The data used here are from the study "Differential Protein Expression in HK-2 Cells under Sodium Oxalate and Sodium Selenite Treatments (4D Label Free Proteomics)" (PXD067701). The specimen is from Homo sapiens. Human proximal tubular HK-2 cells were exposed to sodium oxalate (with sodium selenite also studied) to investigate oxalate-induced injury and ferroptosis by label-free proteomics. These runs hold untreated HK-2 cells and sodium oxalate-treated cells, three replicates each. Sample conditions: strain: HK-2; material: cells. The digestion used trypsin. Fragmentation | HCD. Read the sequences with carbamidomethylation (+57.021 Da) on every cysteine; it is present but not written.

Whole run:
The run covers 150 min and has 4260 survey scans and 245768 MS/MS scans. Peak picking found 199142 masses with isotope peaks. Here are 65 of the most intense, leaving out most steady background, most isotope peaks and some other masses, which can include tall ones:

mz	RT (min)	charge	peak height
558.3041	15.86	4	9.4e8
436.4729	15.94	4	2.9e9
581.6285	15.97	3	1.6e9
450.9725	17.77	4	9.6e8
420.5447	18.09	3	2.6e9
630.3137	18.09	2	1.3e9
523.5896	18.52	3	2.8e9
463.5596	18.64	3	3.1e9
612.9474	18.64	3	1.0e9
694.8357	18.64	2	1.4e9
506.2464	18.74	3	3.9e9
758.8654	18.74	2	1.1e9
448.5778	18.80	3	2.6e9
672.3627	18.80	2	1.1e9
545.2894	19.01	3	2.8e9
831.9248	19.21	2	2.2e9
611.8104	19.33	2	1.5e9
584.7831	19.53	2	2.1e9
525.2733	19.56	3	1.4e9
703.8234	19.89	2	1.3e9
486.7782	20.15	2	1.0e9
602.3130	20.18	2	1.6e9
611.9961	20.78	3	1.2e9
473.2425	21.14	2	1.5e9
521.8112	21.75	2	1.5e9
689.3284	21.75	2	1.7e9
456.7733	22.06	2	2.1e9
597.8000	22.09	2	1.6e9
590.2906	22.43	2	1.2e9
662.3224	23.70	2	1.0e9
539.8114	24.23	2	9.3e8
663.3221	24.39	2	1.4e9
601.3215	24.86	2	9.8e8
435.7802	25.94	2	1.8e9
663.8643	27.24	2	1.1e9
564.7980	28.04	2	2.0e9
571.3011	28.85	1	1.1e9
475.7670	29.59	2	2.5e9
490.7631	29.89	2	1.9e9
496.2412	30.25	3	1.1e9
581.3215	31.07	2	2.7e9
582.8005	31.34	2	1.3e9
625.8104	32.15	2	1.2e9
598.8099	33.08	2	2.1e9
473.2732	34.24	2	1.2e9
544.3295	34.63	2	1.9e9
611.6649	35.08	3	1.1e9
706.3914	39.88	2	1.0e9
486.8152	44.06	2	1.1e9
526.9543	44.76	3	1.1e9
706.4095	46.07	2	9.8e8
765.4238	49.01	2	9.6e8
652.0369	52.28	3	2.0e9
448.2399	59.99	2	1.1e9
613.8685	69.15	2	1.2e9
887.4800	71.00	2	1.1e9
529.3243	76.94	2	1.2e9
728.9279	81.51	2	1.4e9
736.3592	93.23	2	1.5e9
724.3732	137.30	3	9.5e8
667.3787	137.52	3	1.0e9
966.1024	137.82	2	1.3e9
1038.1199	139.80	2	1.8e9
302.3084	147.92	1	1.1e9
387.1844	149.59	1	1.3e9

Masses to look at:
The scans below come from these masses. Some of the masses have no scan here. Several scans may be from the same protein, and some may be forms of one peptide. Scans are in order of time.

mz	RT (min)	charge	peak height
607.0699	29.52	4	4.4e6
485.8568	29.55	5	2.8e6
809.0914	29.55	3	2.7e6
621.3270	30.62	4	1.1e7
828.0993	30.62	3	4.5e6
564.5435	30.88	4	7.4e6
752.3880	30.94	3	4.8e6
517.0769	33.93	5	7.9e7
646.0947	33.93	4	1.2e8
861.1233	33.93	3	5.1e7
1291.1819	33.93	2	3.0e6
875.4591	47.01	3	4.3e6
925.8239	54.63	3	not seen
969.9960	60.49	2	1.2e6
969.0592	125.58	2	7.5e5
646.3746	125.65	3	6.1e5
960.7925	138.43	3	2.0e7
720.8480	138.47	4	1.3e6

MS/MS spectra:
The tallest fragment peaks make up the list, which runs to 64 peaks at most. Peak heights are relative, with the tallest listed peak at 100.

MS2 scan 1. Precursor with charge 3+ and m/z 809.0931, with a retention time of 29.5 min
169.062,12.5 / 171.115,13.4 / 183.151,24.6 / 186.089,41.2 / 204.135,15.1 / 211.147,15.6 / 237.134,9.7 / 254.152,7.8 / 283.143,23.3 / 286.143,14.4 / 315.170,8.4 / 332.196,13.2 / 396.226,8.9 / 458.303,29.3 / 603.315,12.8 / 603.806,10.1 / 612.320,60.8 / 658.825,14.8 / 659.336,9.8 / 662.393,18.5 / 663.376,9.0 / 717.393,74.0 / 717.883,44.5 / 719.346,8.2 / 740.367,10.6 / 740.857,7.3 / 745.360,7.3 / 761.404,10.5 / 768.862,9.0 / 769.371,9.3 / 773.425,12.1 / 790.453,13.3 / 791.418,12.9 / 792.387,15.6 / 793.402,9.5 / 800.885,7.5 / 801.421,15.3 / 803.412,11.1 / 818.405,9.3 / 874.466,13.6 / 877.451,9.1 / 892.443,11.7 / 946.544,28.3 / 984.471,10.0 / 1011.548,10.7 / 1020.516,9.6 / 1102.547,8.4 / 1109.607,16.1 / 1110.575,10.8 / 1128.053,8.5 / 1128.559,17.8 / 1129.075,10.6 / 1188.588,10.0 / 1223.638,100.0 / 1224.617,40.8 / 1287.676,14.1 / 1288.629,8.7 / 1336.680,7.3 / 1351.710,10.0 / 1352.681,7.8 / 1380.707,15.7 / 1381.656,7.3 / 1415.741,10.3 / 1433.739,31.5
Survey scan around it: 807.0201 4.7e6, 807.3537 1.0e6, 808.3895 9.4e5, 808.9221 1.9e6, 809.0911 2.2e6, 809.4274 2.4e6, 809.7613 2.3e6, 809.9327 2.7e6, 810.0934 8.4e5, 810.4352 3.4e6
Assigned peaks:
ion	m/z
y4	458.30
y6 +GF	662.39
y7 +Q	790.45
y9 +GV	946.54
y10 +Y	1109.61
y13 +GGQ	1351.71
b2 +AV	171.12
b3 +D	286.14
b12	1188.59
b13++ +Q	658.83
b14++ +Y	740.37
b15++ +G	768.86
b16++ +V	818.41
b19++ +QGF	984.47
y7-NH3	773.43
b7-H2O	719.35
parent-NH3+++	803.41
int(ADK)	315.17
Best candidate: AVDADKHHSLGGQYGVQGFPTIK
Confidence in the match: probable, 90%
Other candidates: none

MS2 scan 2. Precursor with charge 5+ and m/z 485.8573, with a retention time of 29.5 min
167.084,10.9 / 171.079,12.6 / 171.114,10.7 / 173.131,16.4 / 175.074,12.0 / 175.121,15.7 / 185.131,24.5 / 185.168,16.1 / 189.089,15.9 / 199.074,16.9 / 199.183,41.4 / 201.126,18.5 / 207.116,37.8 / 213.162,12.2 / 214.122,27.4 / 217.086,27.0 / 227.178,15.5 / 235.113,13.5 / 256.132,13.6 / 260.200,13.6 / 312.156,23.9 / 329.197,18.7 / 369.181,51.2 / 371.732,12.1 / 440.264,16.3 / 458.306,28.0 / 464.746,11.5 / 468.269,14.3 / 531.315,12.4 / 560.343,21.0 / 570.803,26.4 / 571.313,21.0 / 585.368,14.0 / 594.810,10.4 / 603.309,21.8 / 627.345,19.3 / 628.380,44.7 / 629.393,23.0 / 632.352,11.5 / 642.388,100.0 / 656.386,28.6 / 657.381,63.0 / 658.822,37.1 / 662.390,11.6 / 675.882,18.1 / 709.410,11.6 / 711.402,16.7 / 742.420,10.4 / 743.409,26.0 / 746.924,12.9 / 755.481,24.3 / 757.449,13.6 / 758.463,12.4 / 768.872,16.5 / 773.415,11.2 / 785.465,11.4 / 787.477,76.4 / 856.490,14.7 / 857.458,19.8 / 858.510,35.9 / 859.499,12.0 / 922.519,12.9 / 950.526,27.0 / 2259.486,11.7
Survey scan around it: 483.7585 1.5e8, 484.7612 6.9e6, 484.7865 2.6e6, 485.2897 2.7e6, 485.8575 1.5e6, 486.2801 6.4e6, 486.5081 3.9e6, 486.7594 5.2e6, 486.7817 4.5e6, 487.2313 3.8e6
Same neutral mass as scan 1, at another charge and at about the same time. Shared peaks include scan 1's b2, b13++, b15++, y4 and y6.
Assigned peaks:
ion	m/z
y2 +IK	260.20
y4 +PT	458.31
y6 +GF	662.39
b2 +AV	171.11
b7++	369.18
b13++	658.82
b15++ +YG	768.87
y7-NH3	773.42
Best candidate: AVDADKHHSLGGQYGVQGFPTIK
Confidence in the match: probable, 90%
Other candidates: none

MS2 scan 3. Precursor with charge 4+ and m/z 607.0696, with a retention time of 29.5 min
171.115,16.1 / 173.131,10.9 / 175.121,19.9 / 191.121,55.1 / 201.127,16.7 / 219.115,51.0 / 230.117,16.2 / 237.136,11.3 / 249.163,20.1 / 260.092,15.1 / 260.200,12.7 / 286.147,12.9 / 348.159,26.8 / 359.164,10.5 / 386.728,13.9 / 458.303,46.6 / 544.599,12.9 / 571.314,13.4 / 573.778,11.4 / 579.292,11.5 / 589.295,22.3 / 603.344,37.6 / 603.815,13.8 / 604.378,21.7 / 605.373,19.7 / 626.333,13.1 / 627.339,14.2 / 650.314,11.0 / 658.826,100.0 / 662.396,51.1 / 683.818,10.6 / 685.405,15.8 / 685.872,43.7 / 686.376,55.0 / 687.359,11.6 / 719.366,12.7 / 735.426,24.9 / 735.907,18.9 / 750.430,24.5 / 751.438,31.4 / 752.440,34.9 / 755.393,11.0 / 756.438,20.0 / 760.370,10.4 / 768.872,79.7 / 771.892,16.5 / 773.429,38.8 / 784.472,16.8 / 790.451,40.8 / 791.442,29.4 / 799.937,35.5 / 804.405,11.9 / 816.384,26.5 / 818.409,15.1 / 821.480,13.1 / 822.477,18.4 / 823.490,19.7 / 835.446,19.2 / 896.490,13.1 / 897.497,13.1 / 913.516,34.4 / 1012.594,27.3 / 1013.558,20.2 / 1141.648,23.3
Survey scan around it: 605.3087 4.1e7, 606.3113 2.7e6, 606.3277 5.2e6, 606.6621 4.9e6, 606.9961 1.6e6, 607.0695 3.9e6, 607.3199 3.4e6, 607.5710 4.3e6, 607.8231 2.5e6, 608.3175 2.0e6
Same neutral mass as scan 2, at another charge and at about the same time. Recurring here: scan 2's b2, b13++, b15++, y2, y4 and y6.
Assigned peaks:
ion	m/z
y2 +IK	260.20
y4 +PT	458.30
y5 +F	605.37
y6 +G	662.40
y7 +Q	790.45
b2 +AV	171.12
b3 +D	286.15
b13++	658.83
b15++ +YG	768.87
b16++ +V	818.41
y7-NH3	773.43
y7-H2O++	386.73
b13-NH3++	650.31
Best candidate: AVDADKHHSLGGQYGVQGFPTIK
Confidence in the match: probable, 90%
Other candidates: none

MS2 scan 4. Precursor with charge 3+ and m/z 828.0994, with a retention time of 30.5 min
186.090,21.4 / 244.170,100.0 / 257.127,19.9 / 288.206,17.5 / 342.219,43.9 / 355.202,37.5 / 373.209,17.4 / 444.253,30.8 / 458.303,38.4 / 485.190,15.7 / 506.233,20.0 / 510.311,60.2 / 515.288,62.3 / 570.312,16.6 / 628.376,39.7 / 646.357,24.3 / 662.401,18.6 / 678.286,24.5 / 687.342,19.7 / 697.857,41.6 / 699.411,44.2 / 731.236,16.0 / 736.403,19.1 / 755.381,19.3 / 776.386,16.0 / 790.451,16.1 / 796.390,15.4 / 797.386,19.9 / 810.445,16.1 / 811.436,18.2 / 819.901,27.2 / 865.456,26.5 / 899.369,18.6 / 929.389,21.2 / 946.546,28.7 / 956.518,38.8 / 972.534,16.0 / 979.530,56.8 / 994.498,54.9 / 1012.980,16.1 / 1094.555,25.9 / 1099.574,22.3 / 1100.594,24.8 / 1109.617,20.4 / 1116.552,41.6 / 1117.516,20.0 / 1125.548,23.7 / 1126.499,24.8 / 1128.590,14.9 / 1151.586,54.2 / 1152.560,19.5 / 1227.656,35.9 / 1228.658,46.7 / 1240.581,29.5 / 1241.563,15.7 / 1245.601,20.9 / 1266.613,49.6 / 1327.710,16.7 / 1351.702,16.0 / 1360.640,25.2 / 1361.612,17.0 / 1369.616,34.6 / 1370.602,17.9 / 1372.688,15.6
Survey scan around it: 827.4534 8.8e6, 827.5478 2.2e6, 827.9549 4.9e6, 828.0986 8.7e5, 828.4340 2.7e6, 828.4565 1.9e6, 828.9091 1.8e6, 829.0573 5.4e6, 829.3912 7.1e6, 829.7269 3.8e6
Relative to scan 1, this peptide measures about 57.02 Da heavier. The peaks in common include scan 1's y4, y6, y7, y9, y10 and y13. Shifted by that mass, divided by the ion's charge: that scan's b12 to 1245.60 (b13 here), b13++ to 687.34 (b14++ here), b15++ to 797.39 (b16++ here), b19++ to 1012.98 (b20++ here).
Assigned peaks:
ion	m/z
y4	458.30
y6 +GF	662.40
y7 +Q	790.45
y9 +GV	946.55
y10 +Y	1109.62
y13 +GGQ	1351.70
b13	1245.60
b14++ +Q	687.34
b16++ +YG	797.39
b20++	1012.98
b8-H2O	776.39
Best candidate: GAVDADKHHSLGGQYGVQGFPTIK
Confidence in the match: probable, 90%
Other candidates: none

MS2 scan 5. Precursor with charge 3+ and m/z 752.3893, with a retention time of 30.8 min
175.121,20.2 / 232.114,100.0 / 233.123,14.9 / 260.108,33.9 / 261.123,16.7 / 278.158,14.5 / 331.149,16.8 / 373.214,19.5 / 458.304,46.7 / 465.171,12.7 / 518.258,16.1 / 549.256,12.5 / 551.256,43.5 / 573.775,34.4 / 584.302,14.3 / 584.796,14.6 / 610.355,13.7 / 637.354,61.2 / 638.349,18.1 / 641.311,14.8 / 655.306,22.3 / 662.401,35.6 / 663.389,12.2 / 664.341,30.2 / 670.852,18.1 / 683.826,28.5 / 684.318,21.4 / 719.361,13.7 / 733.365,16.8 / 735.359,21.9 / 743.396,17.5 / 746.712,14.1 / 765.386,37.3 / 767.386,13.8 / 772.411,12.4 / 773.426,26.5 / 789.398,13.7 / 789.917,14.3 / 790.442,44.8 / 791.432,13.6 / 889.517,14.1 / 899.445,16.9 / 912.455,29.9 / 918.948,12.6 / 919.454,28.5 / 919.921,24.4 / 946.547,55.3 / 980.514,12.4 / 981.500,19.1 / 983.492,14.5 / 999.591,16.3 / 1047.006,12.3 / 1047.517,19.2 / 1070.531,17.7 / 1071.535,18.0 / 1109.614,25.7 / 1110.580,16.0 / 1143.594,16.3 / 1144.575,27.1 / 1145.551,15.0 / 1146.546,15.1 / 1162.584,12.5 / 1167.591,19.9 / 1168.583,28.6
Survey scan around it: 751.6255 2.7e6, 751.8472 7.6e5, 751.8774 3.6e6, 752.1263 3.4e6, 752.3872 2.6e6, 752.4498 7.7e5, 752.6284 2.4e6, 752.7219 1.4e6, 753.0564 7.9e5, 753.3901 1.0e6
Compared with scan 3, the neutral mass is about 170.10 Da lighter. Shared peaks include that scan's y4, y6 and y7. Moved by the same mass, divided by the ion's charge: that scan's b13++ to 573.78 (b11++ here), b15++ to 683.83 (b13++ here), b16++ to 733.37 (b14++ here).
Assigned peaks:
ion	m/z
y4	458.30
y6 +GF	662.40
y7 +Q	790.44
y8 +V	889.52
y9 +G	946.55
y10 +Y	1109.61
b11	1146.55
b11++	573.78
b12++ +Y	655.31
b13++ +G	683.83
b14++ +V	733.37
b17++ +QGF	899.45
y7-NH3	773.43
b5-H2O	549.26
parent-NH3+++	746.71
Best candidate: DADKHHSLGGQYGVQGFPTIK
Confidence in the match: probable, 90%
Other candidates: none

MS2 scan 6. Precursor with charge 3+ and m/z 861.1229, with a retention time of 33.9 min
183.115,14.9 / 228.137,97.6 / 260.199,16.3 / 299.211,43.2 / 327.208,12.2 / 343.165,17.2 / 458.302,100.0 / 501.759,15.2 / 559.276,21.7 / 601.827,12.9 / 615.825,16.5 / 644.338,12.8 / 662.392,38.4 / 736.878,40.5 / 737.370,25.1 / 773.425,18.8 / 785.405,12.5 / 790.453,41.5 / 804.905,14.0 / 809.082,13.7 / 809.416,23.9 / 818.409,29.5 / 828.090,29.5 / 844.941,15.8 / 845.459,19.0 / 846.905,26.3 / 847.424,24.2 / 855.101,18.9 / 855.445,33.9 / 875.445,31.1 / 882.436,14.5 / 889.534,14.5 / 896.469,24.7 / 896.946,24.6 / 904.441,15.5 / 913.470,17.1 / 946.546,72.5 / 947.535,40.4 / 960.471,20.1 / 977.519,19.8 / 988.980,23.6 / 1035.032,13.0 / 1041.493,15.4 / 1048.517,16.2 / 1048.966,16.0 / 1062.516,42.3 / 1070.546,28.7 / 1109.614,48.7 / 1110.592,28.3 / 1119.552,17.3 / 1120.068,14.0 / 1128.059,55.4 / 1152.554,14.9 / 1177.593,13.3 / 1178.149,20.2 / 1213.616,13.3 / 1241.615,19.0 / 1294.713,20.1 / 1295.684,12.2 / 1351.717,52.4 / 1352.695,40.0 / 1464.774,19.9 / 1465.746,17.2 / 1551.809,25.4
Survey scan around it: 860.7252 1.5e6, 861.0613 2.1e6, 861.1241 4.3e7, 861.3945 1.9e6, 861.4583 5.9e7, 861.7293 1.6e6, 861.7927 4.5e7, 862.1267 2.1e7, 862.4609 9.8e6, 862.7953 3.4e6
Against scan 4, the neutral mass is about 99.07 Da heavier. The peaks in common include scan 4's y4, y6, y7, y9, y10 and y13. Shifted by that mass, divided by the ion's charge: scan 4's b14++ to 736.88 (b15++ here), b16++ to 846.91 (b17++ here), b20++ to 1062.52 (b21++ here).
Assigned peaks:
ion	m/z
y2 +IK	260.20
y4 +PT	458.30
y6 +GF	662.39
y7 +Q	790.45
y9 +GV	946.55
y10 +Y	1109.61
y13 +GGQ	1351.72
y14 +L	1464.77
y15 +S	1551.81
y16++ +H	844.94
y17++ +H	913.47
y18++ +K	977.52
y19++ +D	1035.03
y20++ +A	1070.55
y21++ +D	1128.06
y22++ +V	1177.59
y22+++	785.41
y23+++ +A	809.08
y24++ +G	1241.62
y24+++	828.09
b3 +VGA	228.14
b4 +V	327.21
b11++	559.28
b12++ +L	615.83
b13++ +G	644.34
b15++ +GQ	736.88
b16++ +Y	818.41
b17++ +G	846.91
b19++ +VQ	960.47
b20++ +G	988.98
b21++ +F	1062.52
y7-NH3	773.43
y21-NH3++	1119.55
b9-H2O	875.45
b12-NH3	1213.62
b23-H2O++	1152.55
a4	299.21
parent-H2O+++	855.10
parent-NH3+++	855.45
y23+++ isotope	809.42
Best candidate: VGAVDADKHHSLGGQYGVQGFPTIK
Confidence in the match: secure, 99%
Other candidates: none

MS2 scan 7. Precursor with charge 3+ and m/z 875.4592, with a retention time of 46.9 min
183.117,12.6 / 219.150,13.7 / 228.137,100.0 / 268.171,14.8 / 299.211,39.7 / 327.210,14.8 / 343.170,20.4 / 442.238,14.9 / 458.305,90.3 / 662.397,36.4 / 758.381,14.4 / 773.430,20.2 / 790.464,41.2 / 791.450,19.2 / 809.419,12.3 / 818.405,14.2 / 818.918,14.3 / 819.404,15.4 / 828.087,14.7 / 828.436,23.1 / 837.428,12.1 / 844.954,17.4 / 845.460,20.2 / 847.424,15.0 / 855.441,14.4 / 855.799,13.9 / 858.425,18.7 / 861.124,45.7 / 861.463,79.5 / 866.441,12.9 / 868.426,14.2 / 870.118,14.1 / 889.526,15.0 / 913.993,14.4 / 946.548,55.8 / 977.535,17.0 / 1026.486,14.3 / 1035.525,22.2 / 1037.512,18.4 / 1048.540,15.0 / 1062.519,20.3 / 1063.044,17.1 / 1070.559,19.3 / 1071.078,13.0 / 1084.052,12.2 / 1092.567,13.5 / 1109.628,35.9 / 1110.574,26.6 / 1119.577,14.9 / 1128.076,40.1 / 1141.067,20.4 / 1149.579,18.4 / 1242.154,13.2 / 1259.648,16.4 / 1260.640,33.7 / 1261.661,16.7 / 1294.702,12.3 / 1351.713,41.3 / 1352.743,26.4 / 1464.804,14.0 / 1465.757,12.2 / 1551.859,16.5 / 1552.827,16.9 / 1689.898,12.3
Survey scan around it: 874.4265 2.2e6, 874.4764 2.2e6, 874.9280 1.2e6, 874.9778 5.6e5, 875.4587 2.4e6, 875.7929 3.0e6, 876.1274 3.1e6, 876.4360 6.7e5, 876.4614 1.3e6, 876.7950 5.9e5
Compared with scan 6, the neutral mass is about 43.01 Da heavier. The peaks in common include scan 6's y4, y6, y7, y9, y10, y13, y14 and y16++. Shifted by that mass, divided by the ion's charge: scan 6's b15++ to 758.38, b17++ to 868.43, y21++ to 1149.58.
Assigned peaks:
ion	m/z
y4	458.31
y6 +GF	662.40
y7 +Q	790.46
y8 +V	889.53
y9 +G	946.55
y10 +Y	1109.63
y12 +GQ	1294.70
y13 +G	1351.71
y14 +L	1464.80
y15 +S	1551.86
y16++ +H	844.95
y21++	1149.58
b3 +VGA	228.14
b4 +V	327.21
b5 +D	442.24
b15++	758.38
b17++ +YG	868.43
y7-NH3	773.43
y21-NH3++	1141.07
a4	299.21
y16++ isotope	845.46
Best candidate: VGAVDADK(carb)HHSLGGQYGVQGFPTIK
Confidence in the match: favoured, 65%
Other candidates: none

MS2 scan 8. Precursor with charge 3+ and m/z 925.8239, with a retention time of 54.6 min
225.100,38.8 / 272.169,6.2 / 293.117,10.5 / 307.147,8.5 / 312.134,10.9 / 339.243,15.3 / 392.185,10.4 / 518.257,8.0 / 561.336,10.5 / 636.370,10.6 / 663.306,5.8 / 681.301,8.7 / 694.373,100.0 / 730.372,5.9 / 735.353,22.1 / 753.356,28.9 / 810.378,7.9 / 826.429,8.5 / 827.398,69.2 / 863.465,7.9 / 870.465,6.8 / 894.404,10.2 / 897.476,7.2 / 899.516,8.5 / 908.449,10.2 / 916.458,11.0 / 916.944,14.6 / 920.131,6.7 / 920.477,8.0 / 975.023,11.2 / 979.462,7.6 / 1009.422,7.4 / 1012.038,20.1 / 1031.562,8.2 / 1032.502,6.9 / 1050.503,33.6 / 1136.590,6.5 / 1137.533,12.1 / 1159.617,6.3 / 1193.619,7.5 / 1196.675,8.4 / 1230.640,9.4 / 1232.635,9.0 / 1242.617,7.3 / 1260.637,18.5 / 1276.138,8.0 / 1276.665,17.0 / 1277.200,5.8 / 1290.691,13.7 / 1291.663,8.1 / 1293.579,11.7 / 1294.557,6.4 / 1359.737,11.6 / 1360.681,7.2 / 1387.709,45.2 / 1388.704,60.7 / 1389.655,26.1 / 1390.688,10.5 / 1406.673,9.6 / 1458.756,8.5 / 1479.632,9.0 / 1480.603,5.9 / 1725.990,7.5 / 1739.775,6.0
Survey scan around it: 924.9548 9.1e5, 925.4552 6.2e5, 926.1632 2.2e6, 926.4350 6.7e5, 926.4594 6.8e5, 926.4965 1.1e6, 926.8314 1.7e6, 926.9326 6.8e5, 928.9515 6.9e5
Assigned peaks:
ion	m/z
y4	518.26
y7 +PPD	827.40
y10 +PLV	1136.59
y11 +G	1193.62
y12 +P	1290.69
y13 +P	1387.71
y13++	694.37
y16++ +PLK	863.47
y19++ +PEA	1012.04
y24++	1232.64
b2 +SH	225.10
b3 +S	312.13
b8	753.36
b10 +PE	979.46
b11 +A	1050.50
b13 +PL	1260.64
b14 +K	1388.70
b20++	975.02
y7-NH3	810.38
y8-H2O	908.45
b8-H2O	735.35
b13-H2O	1242.62
parent-NH3+++	920.13
int(PEAPLK)	636.37
Best candidate: SHSGPSSLPEAPLKPPGPLVPPDQQDK
Confidence in the match: probable, 90%
Other candidates: none

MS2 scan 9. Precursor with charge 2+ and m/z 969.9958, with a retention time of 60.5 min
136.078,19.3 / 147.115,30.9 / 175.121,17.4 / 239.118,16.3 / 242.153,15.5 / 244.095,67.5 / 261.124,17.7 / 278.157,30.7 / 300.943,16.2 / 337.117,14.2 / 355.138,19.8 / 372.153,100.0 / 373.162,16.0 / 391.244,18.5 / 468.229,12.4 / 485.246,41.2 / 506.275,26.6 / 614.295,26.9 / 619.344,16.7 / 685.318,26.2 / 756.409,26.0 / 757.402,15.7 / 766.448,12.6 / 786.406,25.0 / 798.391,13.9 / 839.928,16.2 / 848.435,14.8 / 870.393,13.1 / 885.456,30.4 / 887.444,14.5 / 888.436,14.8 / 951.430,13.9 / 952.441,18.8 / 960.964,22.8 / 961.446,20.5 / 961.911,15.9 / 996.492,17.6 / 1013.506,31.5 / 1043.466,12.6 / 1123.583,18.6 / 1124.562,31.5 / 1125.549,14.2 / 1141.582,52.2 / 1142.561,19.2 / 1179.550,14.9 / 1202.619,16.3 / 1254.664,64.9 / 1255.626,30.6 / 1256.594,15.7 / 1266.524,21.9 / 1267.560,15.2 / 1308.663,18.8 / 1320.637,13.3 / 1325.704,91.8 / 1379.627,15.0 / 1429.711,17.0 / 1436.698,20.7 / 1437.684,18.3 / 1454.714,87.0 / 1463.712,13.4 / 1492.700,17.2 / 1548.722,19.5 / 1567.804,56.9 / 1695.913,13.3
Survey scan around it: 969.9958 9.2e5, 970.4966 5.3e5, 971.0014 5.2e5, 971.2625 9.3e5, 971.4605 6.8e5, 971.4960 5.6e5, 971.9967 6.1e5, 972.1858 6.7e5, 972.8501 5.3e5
Assigned peaks:
ion	m/z
y1 +K	147.12
y2 +M	278.16
y3 +L	391.24
y4 +D	506.28
y5 +L	619.34
y6 +H	756.41
y7 +E	885.46
y8 +Q	1013.51
y9 +Q	1141.58
y10 +L	1254.66
y11 +A	1325.70
y12 +E	1454.71
y13 +L	1567.80
y14 +Q	1695.91
y14++	848.44
b2 +DQ	244.10
b3 +Q	372.15
b4 +L	485.25
b6 +EA	685.32
b7 +L	798.39
b11	1320.64
b13 +LD	1548.72
y2-NH3	261.12
y8-NH3	996.49
y9-H2O	1123.58
y9-NH3	1124.56
y11-NH3	1308.66
y12-H2O	1436.70
y12-NH3	1437.68
y14-NH3++	839.93
b15-NH3++	888.44
parent-H2O++	960.96
int(QL)	242.15
Best candidate: DQQLEALQQEHLDLMK
Confidence in the match: secure, 99%
Other candidates: none

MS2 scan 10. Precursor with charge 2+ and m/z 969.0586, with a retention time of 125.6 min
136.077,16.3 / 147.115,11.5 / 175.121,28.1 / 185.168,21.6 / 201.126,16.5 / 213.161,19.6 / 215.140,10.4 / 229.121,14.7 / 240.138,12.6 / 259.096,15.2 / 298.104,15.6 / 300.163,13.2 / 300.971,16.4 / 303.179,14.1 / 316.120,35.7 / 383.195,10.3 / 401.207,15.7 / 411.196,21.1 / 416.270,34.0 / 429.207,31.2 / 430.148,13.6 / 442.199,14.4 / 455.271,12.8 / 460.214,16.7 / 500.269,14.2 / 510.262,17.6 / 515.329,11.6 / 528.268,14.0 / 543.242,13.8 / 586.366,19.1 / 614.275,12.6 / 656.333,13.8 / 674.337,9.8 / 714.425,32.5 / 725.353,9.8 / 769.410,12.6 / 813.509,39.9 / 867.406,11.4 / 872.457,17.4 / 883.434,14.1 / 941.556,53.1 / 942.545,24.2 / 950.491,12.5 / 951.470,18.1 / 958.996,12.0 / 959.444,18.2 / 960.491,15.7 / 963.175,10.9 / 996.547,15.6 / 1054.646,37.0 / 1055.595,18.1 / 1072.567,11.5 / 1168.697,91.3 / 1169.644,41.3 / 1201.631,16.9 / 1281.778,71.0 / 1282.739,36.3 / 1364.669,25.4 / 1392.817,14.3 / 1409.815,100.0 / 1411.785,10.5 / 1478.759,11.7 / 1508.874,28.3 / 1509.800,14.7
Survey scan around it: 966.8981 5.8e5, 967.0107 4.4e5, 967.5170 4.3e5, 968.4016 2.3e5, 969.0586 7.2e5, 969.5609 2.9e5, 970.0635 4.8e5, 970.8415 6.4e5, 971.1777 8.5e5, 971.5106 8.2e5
Assigned peaks:
ion	m/z
y1 +R	175.12
y2 +Q	303.18
y3 +L	416.27
y4 +V	515.33
y5 +A	586.37
y6 +Q	714.43
y7 +V	813.51
y8 +Q	941.56
y9 +L	1054.65
y10 +N	1168.70
y11 +L	1281.78
y12 +Q	1409.82
y13 +V	1508.87
b5	528.27
b6 +Q	656.33
b7 +L	769.41
b8 +N	883.43
b9 +L	996.55
y12-NH3	1392.82
b3-H2O	298.10
b4-H2O	411.20
b5-H2O	510.26
int(DL-CO)	201.13
int(LV)	213.16
int(DL)	229.12
Best candidate: EADLVQLNLQVQAVLQR
Confidence in the match: secure, 99%
Other candidates: none

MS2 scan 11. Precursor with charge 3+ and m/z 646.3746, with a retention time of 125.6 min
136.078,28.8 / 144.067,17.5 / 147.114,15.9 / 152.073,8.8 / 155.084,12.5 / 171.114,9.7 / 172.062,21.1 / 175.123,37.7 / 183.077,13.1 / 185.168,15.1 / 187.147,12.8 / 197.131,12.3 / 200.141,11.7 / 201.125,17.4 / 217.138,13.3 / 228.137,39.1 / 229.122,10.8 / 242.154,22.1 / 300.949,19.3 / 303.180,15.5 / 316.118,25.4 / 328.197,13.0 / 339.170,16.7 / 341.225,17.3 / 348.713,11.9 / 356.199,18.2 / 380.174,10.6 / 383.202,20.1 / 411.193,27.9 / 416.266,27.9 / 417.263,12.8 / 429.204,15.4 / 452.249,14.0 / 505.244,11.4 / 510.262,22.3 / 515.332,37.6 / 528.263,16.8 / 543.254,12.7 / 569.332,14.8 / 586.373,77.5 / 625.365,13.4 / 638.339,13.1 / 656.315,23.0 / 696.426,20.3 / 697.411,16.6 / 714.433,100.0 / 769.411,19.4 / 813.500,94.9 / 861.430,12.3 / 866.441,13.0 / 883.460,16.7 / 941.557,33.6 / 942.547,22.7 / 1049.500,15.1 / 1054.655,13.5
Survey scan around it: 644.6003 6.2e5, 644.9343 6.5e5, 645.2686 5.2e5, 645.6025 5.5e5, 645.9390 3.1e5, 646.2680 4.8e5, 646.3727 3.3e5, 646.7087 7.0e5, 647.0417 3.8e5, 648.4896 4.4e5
Same neutral mass as scan 10, at another charge and at about the same time. Shared peaks include scan 10's y2, y3, y4, y5, y6, y7, y8 and y9.
Assigned peaks:
ion	m/z
y1 +R	175.12
y2 +Q	303.18
y3 +L	416.27
y4 +V	515.33
y5 +A	586.37
y6 +Q	714.43
y7 +V	813.50
y8 +Q	941.56
y9 +L	1054.66
b3 +EAD	316.12
b4 +L	429.20
b5 +V	528.26
b6 +Q	656.32
b7 +L	769.41
b8 +N	883.46
y5-NH3	569.33
y6-NH3	697.41
b2-H2O	183.08
b4-H2O	411.19
b5-H2O	510.26
b8-NH3	866.44
int(AV)	171.11
int(VQ-CO)	200.14
int(DL-CO)	201.13
int(VQ)	228.14
int(DL)	229.12
int(QL)	242.15
int(QLN)	356.20
Best candidate: EADLVQLNLQVQAVLQR
Confidence in the match: secure, 99%
Other candidates: none

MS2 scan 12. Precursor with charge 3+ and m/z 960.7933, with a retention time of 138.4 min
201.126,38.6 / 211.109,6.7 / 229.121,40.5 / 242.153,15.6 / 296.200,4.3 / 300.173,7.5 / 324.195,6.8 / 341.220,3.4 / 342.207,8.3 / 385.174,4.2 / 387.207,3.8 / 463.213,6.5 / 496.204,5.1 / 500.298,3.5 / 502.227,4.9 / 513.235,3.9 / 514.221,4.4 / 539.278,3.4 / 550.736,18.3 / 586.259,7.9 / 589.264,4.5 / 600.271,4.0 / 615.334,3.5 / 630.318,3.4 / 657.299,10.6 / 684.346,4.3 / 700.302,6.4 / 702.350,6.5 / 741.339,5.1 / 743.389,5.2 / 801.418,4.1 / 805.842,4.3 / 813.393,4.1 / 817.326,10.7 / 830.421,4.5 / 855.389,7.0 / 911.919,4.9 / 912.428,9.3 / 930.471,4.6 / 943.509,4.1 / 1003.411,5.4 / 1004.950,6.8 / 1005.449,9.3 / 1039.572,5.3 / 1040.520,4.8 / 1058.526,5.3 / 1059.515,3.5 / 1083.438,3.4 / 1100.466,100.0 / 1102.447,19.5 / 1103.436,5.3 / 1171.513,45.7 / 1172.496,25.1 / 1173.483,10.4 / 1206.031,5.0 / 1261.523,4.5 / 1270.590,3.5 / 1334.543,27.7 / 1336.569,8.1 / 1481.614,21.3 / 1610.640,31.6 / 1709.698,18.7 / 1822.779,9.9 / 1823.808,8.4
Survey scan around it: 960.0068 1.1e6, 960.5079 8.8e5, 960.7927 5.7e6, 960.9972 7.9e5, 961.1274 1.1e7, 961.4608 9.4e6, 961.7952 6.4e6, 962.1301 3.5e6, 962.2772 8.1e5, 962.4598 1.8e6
Assigned peaks:
ion	m/z
y3 +CQR	463.21
y4 +H	600.27
y5 +G	657.30
y6 +C	817.33
y7 +W	1003.41
y8 +P	1100.47
y8++	550.74
y9 +A	1171.51
y9++	586.26
y10 +Y	1334.54
y11 +F	1481.61
y12 +E	1610.64
y12++	805.84
y13++ +V	855.39
y14++ +L	911.92
y15++ +W	1004.95
y19++	1206.03
b2 +EV	229.12
b3 +I	342.21
b9	1058.53
y8-NH3	1083.44
b2-H2O	211.11
b3-H2O	324.20
b5-H2O	539.28
b7-H2O	741.34
b9-H2O	1040.52
a2	201.13
int(IQ)	242.15
int(LW)	300.17
int(VIQ)	341.22
int(SLW)	387.21
y14++ isotope	912.43
y15++ isotope	1005.45
Best candidate: EVIQSDSLWLVEFYAPWCGHCQR
Confidence in the match: secure, 99%
Other candidates: none

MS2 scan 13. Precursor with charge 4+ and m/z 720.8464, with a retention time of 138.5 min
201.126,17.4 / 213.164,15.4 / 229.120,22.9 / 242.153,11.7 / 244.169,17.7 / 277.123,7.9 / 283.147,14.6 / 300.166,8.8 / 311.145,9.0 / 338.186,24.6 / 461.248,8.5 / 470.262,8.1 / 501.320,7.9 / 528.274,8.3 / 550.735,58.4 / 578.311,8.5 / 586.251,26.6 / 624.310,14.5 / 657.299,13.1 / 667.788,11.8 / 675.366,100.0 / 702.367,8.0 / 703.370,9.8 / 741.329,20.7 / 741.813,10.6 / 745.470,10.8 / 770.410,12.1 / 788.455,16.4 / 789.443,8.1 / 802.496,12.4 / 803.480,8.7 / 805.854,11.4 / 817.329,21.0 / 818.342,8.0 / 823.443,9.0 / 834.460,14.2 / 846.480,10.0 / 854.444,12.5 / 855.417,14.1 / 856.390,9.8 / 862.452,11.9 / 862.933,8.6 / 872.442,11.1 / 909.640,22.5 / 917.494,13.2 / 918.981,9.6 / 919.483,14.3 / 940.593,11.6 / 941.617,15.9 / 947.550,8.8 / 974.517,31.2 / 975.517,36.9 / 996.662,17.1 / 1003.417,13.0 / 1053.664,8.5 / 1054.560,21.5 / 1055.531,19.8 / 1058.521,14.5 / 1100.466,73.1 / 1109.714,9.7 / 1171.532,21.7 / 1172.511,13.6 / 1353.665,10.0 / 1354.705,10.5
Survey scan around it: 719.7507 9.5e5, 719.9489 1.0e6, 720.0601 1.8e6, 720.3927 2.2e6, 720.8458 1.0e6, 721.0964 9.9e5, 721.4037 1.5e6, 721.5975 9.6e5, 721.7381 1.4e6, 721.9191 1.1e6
The same neutral mass as scan 12, at another charge and at about the same time. The peaks in common include that scan's b9, y5, y6, y7, y8, y8++, y9++ and y12++.
Assigned peaks:
ion	m/z
y5	657.30
y6 +C	817.33
y7 +W	1003.42
y8 +P	1100.47
y8++	550.74
y9++ +A	586.25
y10++ +Y	667.79
y11++ +F	741.33
y12++ +E	805.85
b2 +EV	229.12
b4 +IQ	470.26
b8	872.44
b9 +W	1058.52
b8-H2O	854.44
b8-NH3	855.42
a2	201.13
Best candidate: EVIQSDSLWLVEFYAPWCGHCQR
Confidence in the match: probable, 90%
Other candidates: none

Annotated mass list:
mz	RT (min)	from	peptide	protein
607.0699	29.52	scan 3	AVDADKHHSLGGQYGVQGFPTIK	PDIA6
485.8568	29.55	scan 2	AVDADKHHSLGGQYGVQGFPTIK	PDIA6
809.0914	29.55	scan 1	AVDADKHHSLGGQYGVQGFPTIK	PDIA6
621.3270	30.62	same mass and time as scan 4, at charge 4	GAVDADKHHSLGGQYGVQGFPTIK	PDIA6
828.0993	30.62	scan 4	GAVDADKHHSLGGQYGVQGFPTIK	PDIA6
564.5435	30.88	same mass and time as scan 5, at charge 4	DADKHHSLGGQYGVQGFPTIK	PDIA6
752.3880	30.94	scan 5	DADKHHSLGGQYGVQGFPTIK	PDIA6
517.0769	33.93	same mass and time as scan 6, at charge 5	VGAVDADKHHSLGGQYGVQGFPTIK	PDIA6
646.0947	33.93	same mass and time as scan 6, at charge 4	VGAVDADKHHSLGGQYGVQGFPTIK	PDIA6
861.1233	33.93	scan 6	VGAVDADKHHSLGGQYGVQGFPTIK	PDIA6
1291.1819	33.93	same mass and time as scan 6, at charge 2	VGAVDADKHHSLGGQYGVQGFPTIK	PDIA6
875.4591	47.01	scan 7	VGAVDADK(carb)HHSLGGQYGVQGFPTIK (uncertain)	PDIA6, if the peptide is right
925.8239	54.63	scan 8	SHSGPSSLPEAPLKPPGPLVPPDQQDK	GOLGA3
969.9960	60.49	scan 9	DQQLEALQQEHLDLMK	GOLGA3
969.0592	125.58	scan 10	EADLVQLNLQVQAVLQR	GOLGA3
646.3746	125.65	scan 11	EADLVQLNLQVQAVLQR	GOLGA3
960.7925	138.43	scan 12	EVIQSDSLWLVEFYAPWCGHCQR	PDIA6
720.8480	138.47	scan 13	EVIQSDSLWLVEFYAPWCGHCQR	PDIA6

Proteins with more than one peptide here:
- Scans 1, 2, 3, 4, 5, 6, 12 and 13: 5 peptides of Protein disulfide-isomerase A6 (PDIA6, Q15084). These scans cover residues 38-60 and 78-102 of its 440 residues. Scan 7 may belong here too.
- Scans 8, 9, 10 and 11: 3 peptides of Golgin subfamily A member 3 (GOLGA3, Q08378). These scans cover residues 16-42, 709-724 and 1146-1162 of its 1498 residues.